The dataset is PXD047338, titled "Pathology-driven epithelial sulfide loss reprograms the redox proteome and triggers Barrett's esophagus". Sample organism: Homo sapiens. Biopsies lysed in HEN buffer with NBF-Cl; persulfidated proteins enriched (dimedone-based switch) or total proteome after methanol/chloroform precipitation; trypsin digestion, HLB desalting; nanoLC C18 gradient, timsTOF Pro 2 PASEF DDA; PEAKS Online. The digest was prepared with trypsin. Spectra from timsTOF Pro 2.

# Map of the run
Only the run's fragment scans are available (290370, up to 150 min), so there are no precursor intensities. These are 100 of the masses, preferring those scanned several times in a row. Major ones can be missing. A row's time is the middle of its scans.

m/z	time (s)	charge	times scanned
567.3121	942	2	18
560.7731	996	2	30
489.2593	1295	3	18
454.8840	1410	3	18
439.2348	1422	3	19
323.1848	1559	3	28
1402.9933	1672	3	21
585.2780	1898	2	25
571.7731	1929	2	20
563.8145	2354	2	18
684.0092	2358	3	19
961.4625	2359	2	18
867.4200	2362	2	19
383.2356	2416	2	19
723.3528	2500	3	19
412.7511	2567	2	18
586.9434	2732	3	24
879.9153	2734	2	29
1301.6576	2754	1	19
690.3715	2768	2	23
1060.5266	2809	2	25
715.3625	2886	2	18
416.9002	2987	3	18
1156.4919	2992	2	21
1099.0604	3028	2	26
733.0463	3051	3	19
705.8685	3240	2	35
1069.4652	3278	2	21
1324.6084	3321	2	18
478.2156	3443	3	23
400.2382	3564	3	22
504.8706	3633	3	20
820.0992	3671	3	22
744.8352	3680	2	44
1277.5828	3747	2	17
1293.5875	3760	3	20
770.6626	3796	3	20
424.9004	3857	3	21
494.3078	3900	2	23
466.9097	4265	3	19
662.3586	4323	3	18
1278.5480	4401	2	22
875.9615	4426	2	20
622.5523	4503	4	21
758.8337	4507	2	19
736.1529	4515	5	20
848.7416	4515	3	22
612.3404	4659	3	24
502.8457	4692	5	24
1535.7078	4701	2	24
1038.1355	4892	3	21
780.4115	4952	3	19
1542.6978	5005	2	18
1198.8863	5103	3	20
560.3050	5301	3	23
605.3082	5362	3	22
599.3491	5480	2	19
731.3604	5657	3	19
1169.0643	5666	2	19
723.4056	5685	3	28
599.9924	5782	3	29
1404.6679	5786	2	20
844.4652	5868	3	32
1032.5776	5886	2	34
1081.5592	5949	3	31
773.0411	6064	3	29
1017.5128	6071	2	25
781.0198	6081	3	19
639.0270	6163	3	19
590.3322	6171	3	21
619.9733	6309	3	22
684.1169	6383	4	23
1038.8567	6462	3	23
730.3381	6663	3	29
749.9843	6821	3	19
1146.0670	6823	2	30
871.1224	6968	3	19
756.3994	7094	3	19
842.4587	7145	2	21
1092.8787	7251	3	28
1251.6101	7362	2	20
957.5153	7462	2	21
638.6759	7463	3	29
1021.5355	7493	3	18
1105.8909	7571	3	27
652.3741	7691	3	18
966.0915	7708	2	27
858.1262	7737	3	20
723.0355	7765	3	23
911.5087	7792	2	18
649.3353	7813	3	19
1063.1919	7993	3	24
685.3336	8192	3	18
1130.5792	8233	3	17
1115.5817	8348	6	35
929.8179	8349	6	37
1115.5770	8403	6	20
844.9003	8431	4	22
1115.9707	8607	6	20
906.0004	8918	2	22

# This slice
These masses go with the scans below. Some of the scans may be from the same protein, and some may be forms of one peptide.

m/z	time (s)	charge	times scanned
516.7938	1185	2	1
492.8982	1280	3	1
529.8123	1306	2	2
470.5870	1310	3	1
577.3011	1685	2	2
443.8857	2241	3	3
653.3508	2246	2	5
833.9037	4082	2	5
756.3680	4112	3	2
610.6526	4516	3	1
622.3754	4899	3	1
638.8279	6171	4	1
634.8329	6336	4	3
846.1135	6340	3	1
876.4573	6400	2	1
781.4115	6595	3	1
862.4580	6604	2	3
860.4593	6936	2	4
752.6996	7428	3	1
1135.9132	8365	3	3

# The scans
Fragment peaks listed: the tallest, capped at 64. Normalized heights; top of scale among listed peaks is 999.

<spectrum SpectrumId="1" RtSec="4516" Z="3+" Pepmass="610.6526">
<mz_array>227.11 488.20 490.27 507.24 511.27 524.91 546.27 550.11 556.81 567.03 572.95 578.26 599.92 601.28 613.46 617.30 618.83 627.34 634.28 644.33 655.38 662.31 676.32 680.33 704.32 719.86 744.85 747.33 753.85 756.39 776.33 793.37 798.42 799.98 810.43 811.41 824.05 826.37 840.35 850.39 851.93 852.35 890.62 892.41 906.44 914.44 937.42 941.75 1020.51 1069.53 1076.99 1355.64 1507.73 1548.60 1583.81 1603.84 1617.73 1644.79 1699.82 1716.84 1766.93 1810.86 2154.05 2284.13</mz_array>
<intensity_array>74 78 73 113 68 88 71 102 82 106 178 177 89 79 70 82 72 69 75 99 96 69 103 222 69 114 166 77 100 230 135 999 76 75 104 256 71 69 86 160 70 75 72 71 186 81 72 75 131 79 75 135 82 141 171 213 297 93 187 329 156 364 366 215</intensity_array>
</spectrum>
Shortlist:
1) IPIEDKDLINTANW[+31.9898]R - fairly confident, 85%
2) another sequence or form - doubtful, 15%
Protein: Desmocollin-3 (DSC3, Q14574), a common contaminant
Peak labels:
* 507.24 = y3
* 578.26 = y4
* 793.37 = y6
* 906.44 = y7
* 753.85 = y12++
* 1716.84 = y14
* 572.95 = y14+++
* 811.41 = b7
* 776.33 = y6-NH3
* 680.33 = y11-H2O++
* 744.85 = y12-H2O++
* 1699.82 = y14-NH3

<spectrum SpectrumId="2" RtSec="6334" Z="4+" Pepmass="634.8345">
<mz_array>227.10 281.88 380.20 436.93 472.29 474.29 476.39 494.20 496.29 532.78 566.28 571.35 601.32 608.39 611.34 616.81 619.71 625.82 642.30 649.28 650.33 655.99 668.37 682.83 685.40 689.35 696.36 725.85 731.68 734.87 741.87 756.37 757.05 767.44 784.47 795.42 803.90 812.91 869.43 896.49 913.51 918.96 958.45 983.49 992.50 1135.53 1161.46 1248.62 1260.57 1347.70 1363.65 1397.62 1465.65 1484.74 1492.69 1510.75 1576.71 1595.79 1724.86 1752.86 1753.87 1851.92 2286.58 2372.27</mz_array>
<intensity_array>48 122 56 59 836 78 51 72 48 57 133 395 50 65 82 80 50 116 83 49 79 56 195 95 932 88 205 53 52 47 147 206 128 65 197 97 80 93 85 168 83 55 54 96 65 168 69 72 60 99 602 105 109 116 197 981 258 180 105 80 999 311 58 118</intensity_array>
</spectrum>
Shortlist:
1) LHEWTKPENLDFIEVNVSLPR - confident, 99%
Protein: Leukocyte elastase inhibitor (SERPINB1, P30740)
Peak labels:
* 472.29 = y4
* 571.35 = y5
* 685.40 = y6
* 784.47 = y7
* 913.51 = y8
* 380.20 = b3
* 566.28 = b4
* 795.42 = b6
* 1135.53 = b9
* 1248.62 = b10
* 1363.65 = b11
* 1510.75 = b12
* 1752.86 = b14
* 1851.92 = b15
* 983.49 = b16++
* 655.99 = b16+++
* 668.37 = y6-NH3
* 767.44 = y7-NH3
* 896.49 = y8-NH3
* 1724.86 = y15-NH3
* 803.90 = b13-NH3++

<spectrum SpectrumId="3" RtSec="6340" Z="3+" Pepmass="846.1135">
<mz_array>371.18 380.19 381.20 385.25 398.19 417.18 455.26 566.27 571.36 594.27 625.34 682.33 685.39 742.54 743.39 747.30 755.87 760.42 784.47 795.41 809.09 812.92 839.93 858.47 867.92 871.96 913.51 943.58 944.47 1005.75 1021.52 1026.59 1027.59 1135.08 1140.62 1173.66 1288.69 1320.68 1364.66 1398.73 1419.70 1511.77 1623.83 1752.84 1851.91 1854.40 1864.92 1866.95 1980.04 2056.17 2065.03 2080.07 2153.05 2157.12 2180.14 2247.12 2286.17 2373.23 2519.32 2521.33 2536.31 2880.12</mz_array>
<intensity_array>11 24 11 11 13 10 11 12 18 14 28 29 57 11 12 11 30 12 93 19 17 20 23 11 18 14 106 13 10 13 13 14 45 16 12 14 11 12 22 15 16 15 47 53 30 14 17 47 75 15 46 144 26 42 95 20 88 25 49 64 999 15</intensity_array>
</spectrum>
Same neutral mass as scan 2, in a different charge state and at about the same time. Shared peaks include scan 2's b4, b6, b14, b15, y5, y6, y7 and y8.
Shortlist:
1) LHEWTKPENLDFIEVNVSLPR - confident, 99%
Protein: Leukocyte elastase inhibitor (SERPINB1, P30740)
Peak labels:
* 385.25 = y3
* 571.36 = y5
* 685.39 = y6
* 784.47 = y7
* 913.51 = y8
* 1026.59 = y9
* 1173.66 = y10
* 1288.69 = y11
* 2157.12 = y18
* 2286.17 = y19
* 380.19 = b3
* 566.27 = b4
* 795.41 = b6
* 1021.52 = b8
* 682.33 = b11++
* 755.87 = b12++
* 1623.83 = b13
* 1752.84 = b14
* 1851.91 = b15
* 2065.03 = b17
* 455.26 = y4-NH3
* 1135.08 = y19-NH3++
* 867.92 = b14-H2O++
* 2247.12 = b19-H2O
* 2536.31 = prec
* 417.18 = internal EWT

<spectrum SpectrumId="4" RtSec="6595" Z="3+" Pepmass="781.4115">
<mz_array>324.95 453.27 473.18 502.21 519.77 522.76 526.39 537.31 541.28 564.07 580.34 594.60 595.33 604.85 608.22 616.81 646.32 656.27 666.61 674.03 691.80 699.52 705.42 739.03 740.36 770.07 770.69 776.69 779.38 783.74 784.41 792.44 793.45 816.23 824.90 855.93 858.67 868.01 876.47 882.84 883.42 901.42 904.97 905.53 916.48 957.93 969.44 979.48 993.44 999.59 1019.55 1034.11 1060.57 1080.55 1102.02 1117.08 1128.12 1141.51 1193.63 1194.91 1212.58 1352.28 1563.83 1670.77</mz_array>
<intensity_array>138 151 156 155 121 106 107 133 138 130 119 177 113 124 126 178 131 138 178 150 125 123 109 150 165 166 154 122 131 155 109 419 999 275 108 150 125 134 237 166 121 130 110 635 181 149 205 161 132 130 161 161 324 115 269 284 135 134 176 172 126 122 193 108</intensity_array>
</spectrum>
Shortlist:
1) LHDPKGW[+31.9898]ITIDEISGSIITSK - doubtful, 35%
2) another sequence or form - leaning, 65%
Protein: Desmocollin-3 (DSC3, Q14574), a common contaminant, if the peptide is right
Peak labels:
* 705.42 = y7
* 792.44 = y8
* 905.53 = y9
* 453.27 = y9++
* 876.47 = y16++
* 979.48 = b8
* 1080.55 = b9
* 1193.63 = b10
* 646.32 = b11-NH3++

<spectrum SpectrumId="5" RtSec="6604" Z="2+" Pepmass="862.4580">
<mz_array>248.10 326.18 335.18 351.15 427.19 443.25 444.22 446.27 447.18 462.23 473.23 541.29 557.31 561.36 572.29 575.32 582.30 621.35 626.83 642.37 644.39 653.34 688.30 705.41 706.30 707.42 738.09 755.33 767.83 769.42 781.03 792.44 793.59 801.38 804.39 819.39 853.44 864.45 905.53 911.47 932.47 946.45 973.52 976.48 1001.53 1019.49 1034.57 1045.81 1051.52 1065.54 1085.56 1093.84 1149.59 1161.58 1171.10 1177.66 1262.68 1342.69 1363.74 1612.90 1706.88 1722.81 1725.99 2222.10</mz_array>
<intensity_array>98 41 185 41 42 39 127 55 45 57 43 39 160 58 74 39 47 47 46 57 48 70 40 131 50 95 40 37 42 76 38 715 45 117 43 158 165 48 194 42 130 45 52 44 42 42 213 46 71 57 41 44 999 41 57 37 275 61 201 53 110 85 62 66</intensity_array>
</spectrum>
Shortlist:
1) GW[+3.9949]ITIDEISGSIITSK - fairly confident, 85%
2) another sequence or form - doubtful, 15%
Protein: Desmocollin-3 (DSC3, Q14574), a common contaminant
Peak labels:
* 335.18 = y3
* 561.36 = y5
* 705.41 = y7
* 792.44 = y8
* 905.53 = y9
* 1034.57 = y10
* 1149.59 = y11
* 1262.68 = y12
* 1363.74 = y13
* 248.10 = b2
* 462.23 = b4
* 575.32 = b5
* 819.39 = b7
* 932.47 = b8
* 1019.49 = b9
* 444.22 = b4-H2O
* 557.31 = b5-H2O
* 801.38 = b7-H2O
* 853.44 = prec-H2O++
* 443.25 = internal ITID

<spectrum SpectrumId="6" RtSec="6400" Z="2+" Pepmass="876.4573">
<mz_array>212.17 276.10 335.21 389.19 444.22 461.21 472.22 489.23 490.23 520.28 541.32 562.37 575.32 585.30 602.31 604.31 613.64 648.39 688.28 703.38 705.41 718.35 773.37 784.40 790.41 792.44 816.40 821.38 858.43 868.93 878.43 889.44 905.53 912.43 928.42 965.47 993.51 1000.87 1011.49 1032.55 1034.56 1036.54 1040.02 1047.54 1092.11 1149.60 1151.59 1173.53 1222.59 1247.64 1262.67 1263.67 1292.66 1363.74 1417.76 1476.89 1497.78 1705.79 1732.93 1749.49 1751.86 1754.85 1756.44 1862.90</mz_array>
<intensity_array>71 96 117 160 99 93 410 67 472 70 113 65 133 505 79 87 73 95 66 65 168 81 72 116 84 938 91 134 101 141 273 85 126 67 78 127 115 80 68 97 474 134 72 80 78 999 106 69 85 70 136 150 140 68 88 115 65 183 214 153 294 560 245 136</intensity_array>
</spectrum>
Against scan 5, this peptide measures about 28.00 Da heavier. Recurring here: that scan's y7, y8, y9, y10, y11, y12 and y13. Shifted by that mass: that scan's b2 to 276.10, b4 to 490.23.
Shortlist:
1) GW[+31.9898]ITIDEISGSIITSK - fairly confident, 90%
Protein: Desmocollin-3 (DSC3, Q14574), a common contaminant
Peak labels:
* 648.39 = y6
* 705.41 = y7
* 792.44 = y8
* 905.53 = y9
* 1034.56 = y10
* 1149.60 = y11
* 1262.67 = y12
* 1363.74 = y13
* 276.10 = b2
* 490.23 = b4
* 718.35 = b6
* 472.22 = b4-H2O
* 585.30 = b5-H2O
* 1173.53 = b11-H2O
* 1263.67 = y12 isotope

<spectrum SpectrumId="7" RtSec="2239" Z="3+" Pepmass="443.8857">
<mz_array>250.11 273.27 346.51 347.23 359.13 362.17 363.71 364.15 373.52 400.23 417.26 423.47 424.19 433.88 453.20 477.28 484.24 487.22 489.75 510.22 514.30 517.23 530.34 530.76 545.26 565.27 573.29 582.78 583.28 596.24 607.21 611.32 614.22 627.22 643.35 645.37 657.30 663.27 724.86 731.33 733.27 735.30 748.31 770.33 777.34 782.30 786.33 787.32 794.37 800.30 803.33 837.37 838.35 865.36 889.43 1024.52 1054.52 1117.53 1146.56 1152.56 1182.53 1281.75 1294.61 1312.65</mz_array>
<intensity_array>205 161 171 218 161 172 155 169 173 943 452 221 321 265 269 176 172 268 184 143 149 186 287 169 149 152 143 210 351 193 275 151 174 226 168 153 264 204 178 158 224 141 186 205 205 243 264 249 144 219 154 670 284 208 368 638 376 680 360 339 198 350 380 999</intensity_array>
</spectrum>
Shortlist: unidentified

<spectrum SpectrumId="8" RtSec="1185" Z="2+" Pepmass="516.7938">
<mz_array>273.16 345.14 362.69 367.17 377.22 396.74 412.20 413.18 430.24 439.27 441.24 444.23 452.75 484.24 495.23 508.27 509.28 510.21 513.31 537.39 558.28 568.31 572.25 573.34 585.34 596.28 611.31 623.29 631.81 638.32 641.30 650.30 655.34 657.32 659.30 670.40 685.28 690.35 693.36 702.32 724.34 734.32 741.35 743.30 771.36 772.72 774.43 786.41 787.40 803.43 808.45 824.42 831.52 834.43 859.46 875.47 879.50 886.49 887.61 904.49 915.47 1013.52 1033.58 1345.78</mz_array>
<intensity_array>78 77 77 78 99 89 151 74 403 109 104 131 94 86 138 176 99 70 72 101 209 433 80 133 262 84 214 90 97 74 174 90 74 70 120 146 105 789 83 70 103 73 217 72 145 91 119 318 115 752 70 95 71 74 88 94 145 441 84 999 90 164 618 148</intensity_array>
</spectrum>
Shortlist:
1) KTINQW[+15.9949]VK - fairly confident, 85%
2) another sequence or form - doubtful, 15%
Protein: Leukocyte elastase inhibitor (SERPINB1, P30740)
Peak labels:
* 690.35 = y5
* 803.43 = y6
* 904.49 = y7
* 452.75 = y7++
* 585.34 = b5
* 787.40 = b6
* 886.49 = b7
* 430.24 = y3-H2O
* 786.41 = y6-NH3
* 444.23 = y7-NH3++
* 439.27 = b4-H2O
* 568.31 = b5-NH3

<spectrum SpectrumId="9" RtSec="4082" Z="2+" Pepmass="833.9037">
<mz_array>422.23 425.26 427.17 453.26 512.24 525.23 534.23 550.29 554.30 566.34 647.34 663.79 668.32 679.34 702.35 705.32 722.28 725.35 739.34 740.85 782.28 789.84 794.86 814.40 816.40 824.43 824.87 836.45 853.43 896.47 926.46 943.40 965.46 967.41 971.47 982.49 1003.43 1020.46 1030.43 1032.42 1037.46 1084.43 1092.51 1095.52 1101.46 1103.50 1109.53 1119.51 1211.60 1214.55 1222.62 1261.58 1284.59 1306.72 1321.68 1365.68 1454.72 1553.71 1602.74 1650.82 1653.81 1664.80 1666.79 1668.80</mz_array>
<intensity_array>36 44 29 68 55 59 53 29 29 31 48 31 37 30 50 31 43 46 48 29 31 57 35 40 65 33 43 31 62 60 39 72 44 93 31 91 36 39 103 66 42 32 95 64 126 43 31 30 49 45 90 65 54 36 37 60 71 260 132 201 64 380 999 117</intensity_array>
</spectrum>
Shortlist:
1) IPELLASGM[+15.9949]VDNM[+31.9898]TK - leaning, 75%
2) another sequence or form - doubtful, 25%
Protein: Leukocyte elastase inhibitor (SERPINB1, P30740), if the peptide is right
Peak labels:
* 525.23 = y4
* 739.34 = y6
* 943.40 = y8
* 1030.43 = y9
* 1101.46 = y10
* 1214.55 = y11
* 1553.71 = y14
* 453.26 = b4
* 566.34 = b5
* 1037.46 = y10-CH4SO
* 1084.43 = y10-NH3
* 1666.79 = prec

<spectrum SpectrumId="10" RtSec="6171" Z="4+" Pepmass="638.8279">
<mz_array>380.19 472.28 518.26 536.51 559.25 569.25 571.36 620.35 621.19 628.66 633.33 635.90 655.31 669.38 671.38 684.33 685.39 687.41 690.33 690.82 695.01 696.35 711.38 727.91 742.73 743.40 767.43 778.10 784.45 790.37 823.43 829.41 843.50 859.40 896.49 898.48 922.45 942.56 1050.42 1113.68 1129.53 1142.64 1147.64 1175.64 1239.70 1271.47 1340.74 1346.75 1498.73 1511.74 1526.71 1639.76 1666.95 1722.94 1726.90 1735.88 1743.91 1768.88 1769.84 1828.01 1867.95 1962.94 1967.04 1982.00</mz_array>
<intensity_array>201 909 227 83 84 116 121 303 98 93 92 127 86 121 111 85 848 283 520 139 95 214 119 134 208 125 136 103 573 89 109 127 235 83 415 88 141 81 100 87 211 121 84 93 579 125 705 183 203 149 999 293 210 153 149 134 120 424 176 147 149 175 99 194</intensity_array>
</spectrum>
Shortlist:
1) LHEW[+15.9949]TKPENLDFIEVNVSLPR - doubtful, 30%
2) LHEWTKP[+15.9949]ENLDFIEVNVSLPR - doubtful, 5%
3) another sequence or form - leaning, 65%
Protein: Leukocyte elastase inhibitor (SERPINB1, P30740), if the peptide is right
Peak labels (first sequence):
* 472.28 = y4
* 571.36 = y5
* 685.39 = y6
* 380.19 = b3
* 690.33 = b11++
* 1526.71 = b12
* 1768.88 = b14
* 1867.95 = b15
* 1982.00 = b16
* 767.43 = y7-NH3
* 896.49 = y8-NH3
* 1498.73 = a12

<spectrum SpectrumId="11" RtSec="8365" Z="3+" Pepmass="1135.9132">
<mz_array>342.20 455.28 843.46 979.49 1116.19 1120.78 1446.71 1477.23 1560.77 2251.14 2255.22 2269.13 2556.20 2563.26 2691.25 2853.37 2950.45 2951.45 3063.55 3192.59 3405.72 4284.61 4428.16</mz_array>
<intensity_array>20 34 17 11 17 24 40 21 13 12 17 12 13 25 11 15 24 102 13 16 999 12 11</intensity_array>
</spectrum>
Shortlist:
1) VLELPYQGEELSM[+31.9898]VILLPDDIEDESTGLKK - doubtful, 35%
2) another sequence or form - leaning, 65%
Protein: Leukocyte elastase inhibitor (SERPINB1, P30740), if the peptide is right
Peak labels:
* 1446.71 = y13
* 2563.26 = y23
* 2951.45 = y26
* 342.20 = b3
* 455.28 = b4
* 843.46 = b7
* 2269.13 = b20-H2O
* 3405.72 = prec

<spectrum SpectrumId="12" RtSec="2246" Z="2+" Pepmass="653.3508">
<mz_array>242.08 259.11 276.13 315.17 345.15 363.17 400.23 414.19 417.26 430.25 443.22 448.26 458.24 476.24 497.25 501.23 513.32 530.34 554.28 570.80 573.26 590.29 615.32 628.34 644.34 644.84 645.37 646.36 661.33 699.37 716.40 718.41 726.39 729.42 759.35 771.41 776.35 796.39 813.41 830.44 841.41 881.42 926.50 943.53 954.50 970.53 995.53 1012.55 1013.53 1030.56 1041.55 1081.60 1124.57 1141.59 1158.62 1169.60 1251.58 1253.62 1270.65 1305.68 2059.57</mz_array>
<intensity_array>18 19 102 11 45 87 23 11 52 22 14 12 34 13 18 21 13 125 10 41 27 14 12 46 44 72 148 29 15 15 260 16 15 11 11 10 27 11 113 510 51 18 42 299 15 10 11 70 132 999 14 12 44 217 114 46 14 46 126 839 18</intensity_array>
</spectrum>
Shortlist:
1) FQSLNADINKR - confident, 99%
Protein: Leukocyte elastase inhibitor (SERPINB1, P30740)
Peak labels:
* 417.26 = y3
* 530.34 = y4
* 645.37 = y5
* 716.40 = y6
* 830.44 = y7
* 943.53 = y8
* 1030.56 = y9
* 1158.62 = y10
* 276.13 = b2
* 363.17 = b3
* 476.24 = b4
* 590.29 = b5
* 661.33 = b6
* 776.35 = b7
* 400.23 = y3-NH3
* 513.32 = y4-NH3
* 628.34 = y5-NH3
* 699.37 = y6-NH3
* 813.41 = y7-NH3
* 926.50 = y8-NH3
* 1012.55 = y9-H2O
* 1013.53 = y9-NH3
* 1141.59 = y10-NH3
* 570.80 = y10-H2O++
* 345.15 = b3-H2O
* 458.24 = b4-H2O
* 573.26 = b5-NH3
* 448.26 = a4
* 644.34 = prec-H2O++
* 1305.68 = prec
* 443.22 = internal QSLN

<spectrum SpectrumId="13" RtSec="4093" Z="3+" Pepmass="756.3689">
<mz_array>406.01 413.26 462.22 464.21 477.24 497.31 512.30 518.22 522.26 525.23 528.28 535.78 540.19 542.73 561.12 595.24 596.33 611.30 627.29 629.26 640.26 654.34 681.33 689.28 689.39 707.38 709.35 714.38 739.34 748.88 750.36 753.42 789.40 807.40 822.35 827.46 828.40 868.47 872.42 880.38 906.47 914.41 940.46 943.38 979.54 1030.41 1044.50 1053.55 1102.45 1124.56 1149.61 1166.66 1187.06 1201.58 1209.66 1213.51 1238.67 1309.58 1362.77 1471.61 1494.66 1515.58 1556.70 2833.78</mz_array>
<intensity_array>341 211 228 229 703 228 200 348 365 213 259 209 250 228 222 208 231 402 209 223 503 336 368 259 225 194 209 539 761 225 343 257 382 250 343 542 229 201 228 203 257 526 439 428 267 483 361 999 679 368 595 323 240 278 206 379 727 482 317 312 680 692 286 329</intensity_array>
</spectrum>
Shortlist:
1) GQTEGKIPELLASGM[+15.9949]VDNM[+31.9898]TK - doubtful, 35%
2) another sequence or form - leaning, 65%
Protein: Leukocyte elastase inhibitor (SERPINB1, P30740), if the peptide is right
Peak labels:
* 525.23 = y4
* 640.26 = y5
* 739.34 = y6
* 943.38 = y8
* 1030.41 = y9
* 714.38 = b7
* 940.46 = b9
* 1053.55 = b10
* 1166.66 = b11
* 462.22 = b9-NH3++
* 1149.61 = b11-NH3
* 654.34 = b13-NH3++
* 750.36 = prec-H2O+++

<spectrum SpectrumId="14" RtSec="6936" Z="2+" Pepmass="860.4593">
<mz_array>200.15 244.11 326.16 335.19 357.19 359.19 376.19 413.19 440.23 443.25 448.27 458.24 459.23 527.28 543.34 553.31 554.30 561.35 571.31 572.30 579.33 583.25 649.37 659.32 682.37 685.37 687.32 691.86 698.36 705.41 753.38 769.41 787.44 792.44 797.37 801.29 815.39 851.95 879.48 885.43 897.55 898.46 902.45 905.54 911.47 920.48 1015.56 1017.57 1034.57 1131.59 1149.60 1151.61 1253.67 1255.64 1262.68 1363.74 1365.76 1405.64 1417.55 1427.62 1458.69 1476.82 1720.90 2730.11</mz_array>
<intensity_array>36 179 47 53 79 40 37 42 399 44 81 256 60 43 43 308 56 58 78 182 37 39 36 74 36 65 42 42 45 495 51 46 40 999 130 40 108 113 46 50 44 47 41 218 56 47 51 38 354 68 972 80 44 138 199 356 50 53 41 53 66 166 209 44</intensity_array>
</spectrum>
Against scan 5, the neutral mass is about 4.00 Da lighter. Shared peaks include that scan's y3, y7, y8, y9, y10, y11, y12 and y13. Moved by the same mass: that scan's b2 to 244.11, b4 to 458.24, b5 to 571.31, b7 to 815.39.
Shortlist:
1) GWITIDEISGSIITSK - confident, 99%
Protein: Desmocollin-3 (DSC3, Q14574), a common contaminant
Peak labels:
* 335.19 = y3
* 448.27 = y4
* 705.41 = y7
* 792.44 = y8
* 905.54 = y9
* 1034.57 = y10
* 1149.60 = y11
* 1262.68 = y12
* 1363.74 = y13
* 682.37 = y13++
* 1476.82 = y14
* 244.11 = b2
* 357.19 = b3
* 458.24 = b4
* 571.31 = b5
* 815.39 = b7
* 543.34 = y5-H2O
* 1131.59 = y11-H2O
* 440.23 = b4-H2O
* 553.31 = b5-H2O
* 797.37 = b7-H2O
* 851.95 = prec-NH3++
* 443.25 = internal ITID

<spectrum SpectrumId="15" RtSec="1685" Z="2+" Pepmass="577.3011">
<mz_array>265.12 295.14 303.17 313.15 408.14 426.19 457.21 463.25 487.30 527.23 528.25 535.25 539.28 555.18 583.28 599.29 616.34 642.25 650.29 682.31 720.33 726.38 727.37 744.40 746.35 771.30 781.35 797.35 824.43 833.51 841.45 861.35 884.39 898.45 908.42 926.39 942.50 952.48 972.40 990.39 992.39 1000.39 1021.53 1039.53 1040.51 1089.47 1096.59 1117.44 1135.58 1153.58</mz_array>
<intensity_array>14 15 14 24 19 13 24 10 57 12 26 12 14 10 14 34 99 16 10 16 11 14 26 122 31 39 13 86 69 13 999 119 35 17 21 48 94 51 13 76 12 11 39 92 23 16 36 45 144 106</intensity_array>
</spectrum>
Shortlist:
1) GGPTPQEAIQR - confident, 99%
Protein: Charged multivesicular body protein 4b (CHMP4B, Q9H444)
Peak labels:
* 303.17 = y2
* 487.30 = y4
* 616.34 = y5
* 744.40 = y6
* 841.45 = y7
* 942.50 = y8
* 313.15 = b4
* 726.38 = y6-H2O
* 727.37 = y6-NH3
* 824.43 = y7-NH3
* 1021.53 = y9-H2O
* 295.14 = b4-H2O
* 720.33 = b8-H2O
* 1153.58 = prec
* 426.19 = internal PQEA

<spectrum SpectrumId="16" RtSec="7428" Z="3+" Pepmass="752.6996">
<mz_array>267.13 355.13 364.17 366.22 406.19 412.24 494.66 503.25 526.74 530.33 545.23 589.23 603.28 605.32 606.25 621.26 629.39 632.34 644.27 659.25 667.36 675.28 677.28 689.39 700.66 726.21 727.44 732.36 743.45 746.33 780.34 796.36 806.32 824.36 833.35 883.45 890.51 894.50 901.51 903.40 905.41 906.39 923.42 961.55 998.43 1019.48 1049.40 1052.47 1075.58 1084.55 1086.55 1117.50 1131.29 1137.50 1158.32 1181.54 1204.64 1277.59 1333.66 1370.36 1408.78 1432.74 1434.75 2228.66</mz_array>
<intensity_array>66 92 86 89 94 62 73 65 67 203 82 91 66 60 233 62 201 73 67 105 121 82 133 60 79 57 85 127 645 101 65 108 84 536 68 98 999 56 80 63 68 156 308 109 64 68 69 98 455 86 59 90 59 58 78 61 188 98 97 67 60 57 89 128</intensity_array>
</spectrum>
Shortlist:
1) QNAYEAFVEENAFNVEILR - confident, 99%
Protein: Desmocollin-3 (DSC3, Q14574), a common contaminant
Peak labels:
* 530.33 = y4
* 629.39 = y5
* 743.45 = y6
* 890.51 = y7
* 961.55 = y8
* 1075.58 = y9
* 1204.64 = y10
* 1333.66 = y11
* 1432.74 = y12
* 606.25 = b5
* 677.28 = b6
* 824.36 = b7
* 923.42 = b8
* 1052.47 = b9
* 589.23 = b5-NH3
* 905.41 = b8-H2O
* 906.39 = b8-NH3
* 796.36 = a7

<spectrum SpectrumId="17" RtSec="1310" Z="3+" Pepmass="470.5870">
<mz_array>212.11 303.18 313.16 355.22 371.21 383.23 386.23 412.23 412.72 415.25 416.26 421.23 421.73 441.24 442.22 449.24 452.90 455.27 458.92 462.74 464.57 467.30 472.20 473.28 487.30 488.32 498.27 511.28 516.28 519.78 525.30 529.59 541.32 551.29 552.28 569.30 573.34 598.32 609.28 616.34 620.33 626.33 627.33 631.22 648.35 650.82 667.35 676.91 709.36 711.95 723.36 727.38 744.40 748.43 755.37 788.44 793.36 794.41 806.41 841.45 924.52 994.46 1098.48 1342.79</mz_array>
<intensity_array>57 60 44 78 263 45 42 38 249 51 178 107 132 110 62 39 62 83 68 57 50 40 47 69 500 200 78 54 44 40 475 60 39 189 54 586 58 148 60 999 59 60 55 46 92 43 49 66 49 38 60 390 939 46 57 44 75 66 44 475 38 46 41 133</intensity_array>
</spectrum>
Relative to scan 15, this peptide measures about 256.15 Da heavier. The peaks in common include that scan's y2, y4, y5, y6 and y7. Shifted by that mass: scan 15's b4 to 569.30 (b7 here).
Shortlist:
1) AGKGGPTPQEAIQR - fairly confident, 90%
Protein: Charged multivesicular body protein 4b (CHMP4B, Q9H444)
Peak labels:
* 303.18 = y2
* 416.26 = y3
* 487.30 = y4
* 616.34 = y5
* 744.40 = y6
* 841.45 = y7
* 421.23 = y7++
* 569.30 = b7
* 794.41 = b9
* 727.38 = y6-NH3
* 412.72 = y7-NH3++
* 462.74 = y8-H2O++
* 511.28 = y9-H2O++
* 551.29 = b7-H2O
* 552.28 = b7-NH3
* 648.35 = b8-H2O

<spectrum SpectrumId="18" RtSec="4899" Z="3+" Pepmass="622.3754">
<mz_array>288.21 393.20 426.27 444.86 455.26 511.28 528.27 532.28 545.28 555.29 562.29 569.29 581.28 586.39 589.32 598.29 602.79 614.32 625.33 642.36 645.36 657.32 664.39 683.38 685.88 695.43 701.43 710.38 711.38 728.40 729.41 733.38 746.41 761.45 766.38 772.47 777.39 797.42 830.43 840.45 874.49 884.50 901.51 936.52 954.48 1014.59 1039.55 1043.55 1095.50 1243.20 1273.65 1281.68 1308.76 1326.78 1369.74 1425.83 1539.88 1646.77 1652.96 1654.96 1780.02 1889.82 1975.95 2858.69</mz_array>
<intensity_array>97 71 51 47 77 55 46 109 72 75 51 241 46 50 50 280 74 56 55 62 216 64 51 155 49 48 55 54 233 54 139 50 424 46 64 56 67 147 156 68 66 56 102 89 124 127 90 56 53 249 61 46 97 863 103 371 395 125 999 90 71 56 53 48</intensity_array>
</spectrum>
Shortlist:
1) VILNVPSKLEADKIIGR - confident, 99%
Protein: Desmocollin-3 (DSC3, Q14574), a common contaminant
Peak labels:
* 586.39 = y5
* 701.43 = y6
* 772.47 = y7
* 901.51 = y8
* 1014.59 = y9
* 1326.78 = y12
* 1425.83 = y13
* 1539.88 = y14
* 1652.96 = y15
* 426.27 = b8++
* 1308.76 = y12-H2O
* 761.45 = y14-H2O++
Likely also present: QRPSEIKDYSPYFKTIEDLR (4+), giving b5 598.29, b6 711.38, y6 746.41, y7 874.49, y10 1281.68

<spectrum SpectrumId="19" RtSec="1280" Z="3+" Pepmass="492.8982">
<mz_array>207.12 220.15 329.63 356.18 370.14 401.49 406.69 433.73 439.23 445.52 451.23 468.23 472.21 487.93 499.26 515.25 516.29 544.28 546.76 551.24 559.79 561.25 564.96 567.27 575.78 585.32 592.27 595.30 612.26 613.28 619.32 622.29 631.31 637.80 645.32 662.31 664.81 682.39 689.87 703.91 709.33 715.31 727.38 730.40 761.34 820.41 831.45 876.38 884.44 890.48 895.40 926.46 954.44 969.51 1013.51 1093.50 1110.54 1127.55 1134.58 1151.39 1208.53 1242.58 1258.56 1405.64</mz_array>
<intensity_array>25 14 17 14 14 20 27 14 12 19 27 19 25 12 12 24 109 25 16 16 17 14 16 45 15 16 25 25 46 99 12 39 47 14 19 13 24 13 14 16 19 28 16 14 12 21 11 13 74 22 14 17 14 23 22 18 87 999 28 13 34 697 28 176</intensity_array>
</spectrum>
Shortlist:
1) AYDPENRN[+0.9840]GNGLR - confident, 98%
Protein: Desmocollin-3 (DSC3, Q14574), a common contaminant
Peak labels:
* 516.29 = y5
* 631.31 = y6
* 451.23 = y8++
* 1127.55 = y10
* 1242.58 = y11
* 1405.64 = y12
* 499.26 = y5-NH3
* 613.28 = y11-NH3++
* 207.12 = a2

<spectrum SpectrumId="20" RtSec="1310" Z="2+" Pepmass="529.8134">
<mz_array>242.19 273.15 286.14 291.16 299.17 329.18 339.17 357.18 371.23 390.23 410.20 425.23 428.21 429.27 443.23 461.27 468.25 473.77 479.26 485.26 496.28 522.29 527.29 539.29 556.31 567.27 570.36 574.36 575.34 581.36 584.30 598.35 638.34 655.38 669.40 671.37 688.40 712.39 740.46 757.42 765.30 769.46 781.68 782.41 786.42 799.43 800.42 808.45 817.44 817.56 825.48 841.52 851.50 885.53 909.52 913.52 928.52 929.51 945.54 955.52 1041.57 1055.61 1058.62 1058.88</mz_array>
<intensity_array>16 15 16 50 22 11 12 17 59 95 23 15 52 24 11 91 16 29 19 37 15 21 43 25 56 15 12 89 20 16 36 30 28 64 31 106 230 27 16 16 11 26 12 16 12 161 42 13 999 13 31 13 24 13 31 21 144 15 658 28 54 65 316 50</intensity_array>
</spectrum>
Shortlist:
1) IKENLAVGSK - confident, 99%
Protein: Desmocollin-3 (DSC3, Q14574), a common contaminant
Peak labels:
* 291.16 = y3
* 390.23 = y4
* 461.27 = y5
* 574.36 = y6
* 688.40 = y7
* 817.44 = y8
* 945.54 = y9
* 242.19 = b2
* 371.23 = b3
* 485.26 = b4
* 598.35 = b5
* 669.40 = b6
* 825.48 = b8
* 273.15 = y3-H2O
* 671.37 = y7-NH3
* 799.43 = y8-H2O
* 800.42 = y8-NH3
* 928.52 = y9-NH3
* 468.25 = b4-NH3
* 808.45 = b8-NH3
* 570.36 = a5
* 1058.62 = prec
* 299.17 = internal NLA
* 428.21 = internal ENLA

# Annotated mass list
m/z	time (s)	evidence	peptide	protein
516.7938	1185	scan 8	KTINQW[+15.9949]VK	SERPINB1
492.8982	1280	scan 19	AYDPENRN[+0.9840]GNGLR	DSC3, a contaminant
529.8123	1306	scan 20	IKENLAVGSK	DSC3, a contaminant
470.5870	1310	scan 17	AGKGGPTPQEAIQR	CHMP4B
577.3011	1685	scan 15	GGPTPQEAIQR	CHMP4B
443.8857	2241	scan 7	unknown	-
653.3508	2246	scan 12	FQSLNADINKR	SERPINB1
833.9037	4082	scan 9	IPELLASGM[+15.9949]VDNM[+31.9898]TK (uncertain)	SERPINB1, if the peptide is right
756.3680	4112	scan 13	GQTEGKIPELLASGM[+15.9949]VDNM[+31.9898]TK (only a guess)	SERPINB1, if the peptide is right
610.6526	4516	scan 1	IPIEDKDLINTANW[+31.9898]R	DSC3, a contaminant
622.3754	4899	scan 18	VILNVPSKLEADKIIGR	DSC3, a contaminant
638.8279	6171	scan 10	LHEW[+15.9949]TKPENLDFIEVNVSLPR (only a guess)	SERPINB1, if the peptide is right
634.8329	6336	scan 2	LHEWTKPENLDFIEVNVSLPR	SERPINB1
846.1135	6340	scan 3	LHEWTKPENLDFIEVNVSLPR	SERPINB1
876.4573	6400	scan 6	GW[+31.9898]ITIDEISGSIITSK	DSC3, a contaminant
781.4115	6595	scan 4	LHDPKGW[+31.9898]ITIDEISGSIITSK (only a guess)	DSC3, a contaminant, if the peptide is right
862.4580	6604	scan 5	GW[+3.9949]ITIDEISGSIITSK	DSC3, a contaminant
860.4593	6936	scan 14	GWITIDEISGSIITSK	DSC3, a contaminant
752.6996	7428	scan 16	QNAYEAFVEENAFNVEILR	DSC3, a contaminant
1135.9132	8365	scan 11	VLELPYQGEELSM[+31.9898]VILLPDDIEDESTGLKK (only a guess)	SERPINB1, if the peptide is right

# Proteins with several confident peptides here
- Scans 1, 5, 6, 14, 16, 18, 19 and 20: 6 peptides of Desmocollin-3 (DSC3, Q14574), a common contaminant. These scans cover residues 35-51, 357-390, 480-489, 495-507 and 516-531 of its 896 residues. Scan 4 may belong here too.
- Scans 2, 3, 8 and 12: 3 peptides of Leukocyte elastase inhibitor (SERPINB1, P30740). These scans cover residues 70-80, 130-137 and 255-275 of its 379 residues. Scans 9, 10, 11 and 13 may belong here too.
- Scans 15 and 17: 2 peptides of Charged multivesicular body protein 4b (CHMP4B, Q9H444). These scans cover residues 15-28 of its 224 residues.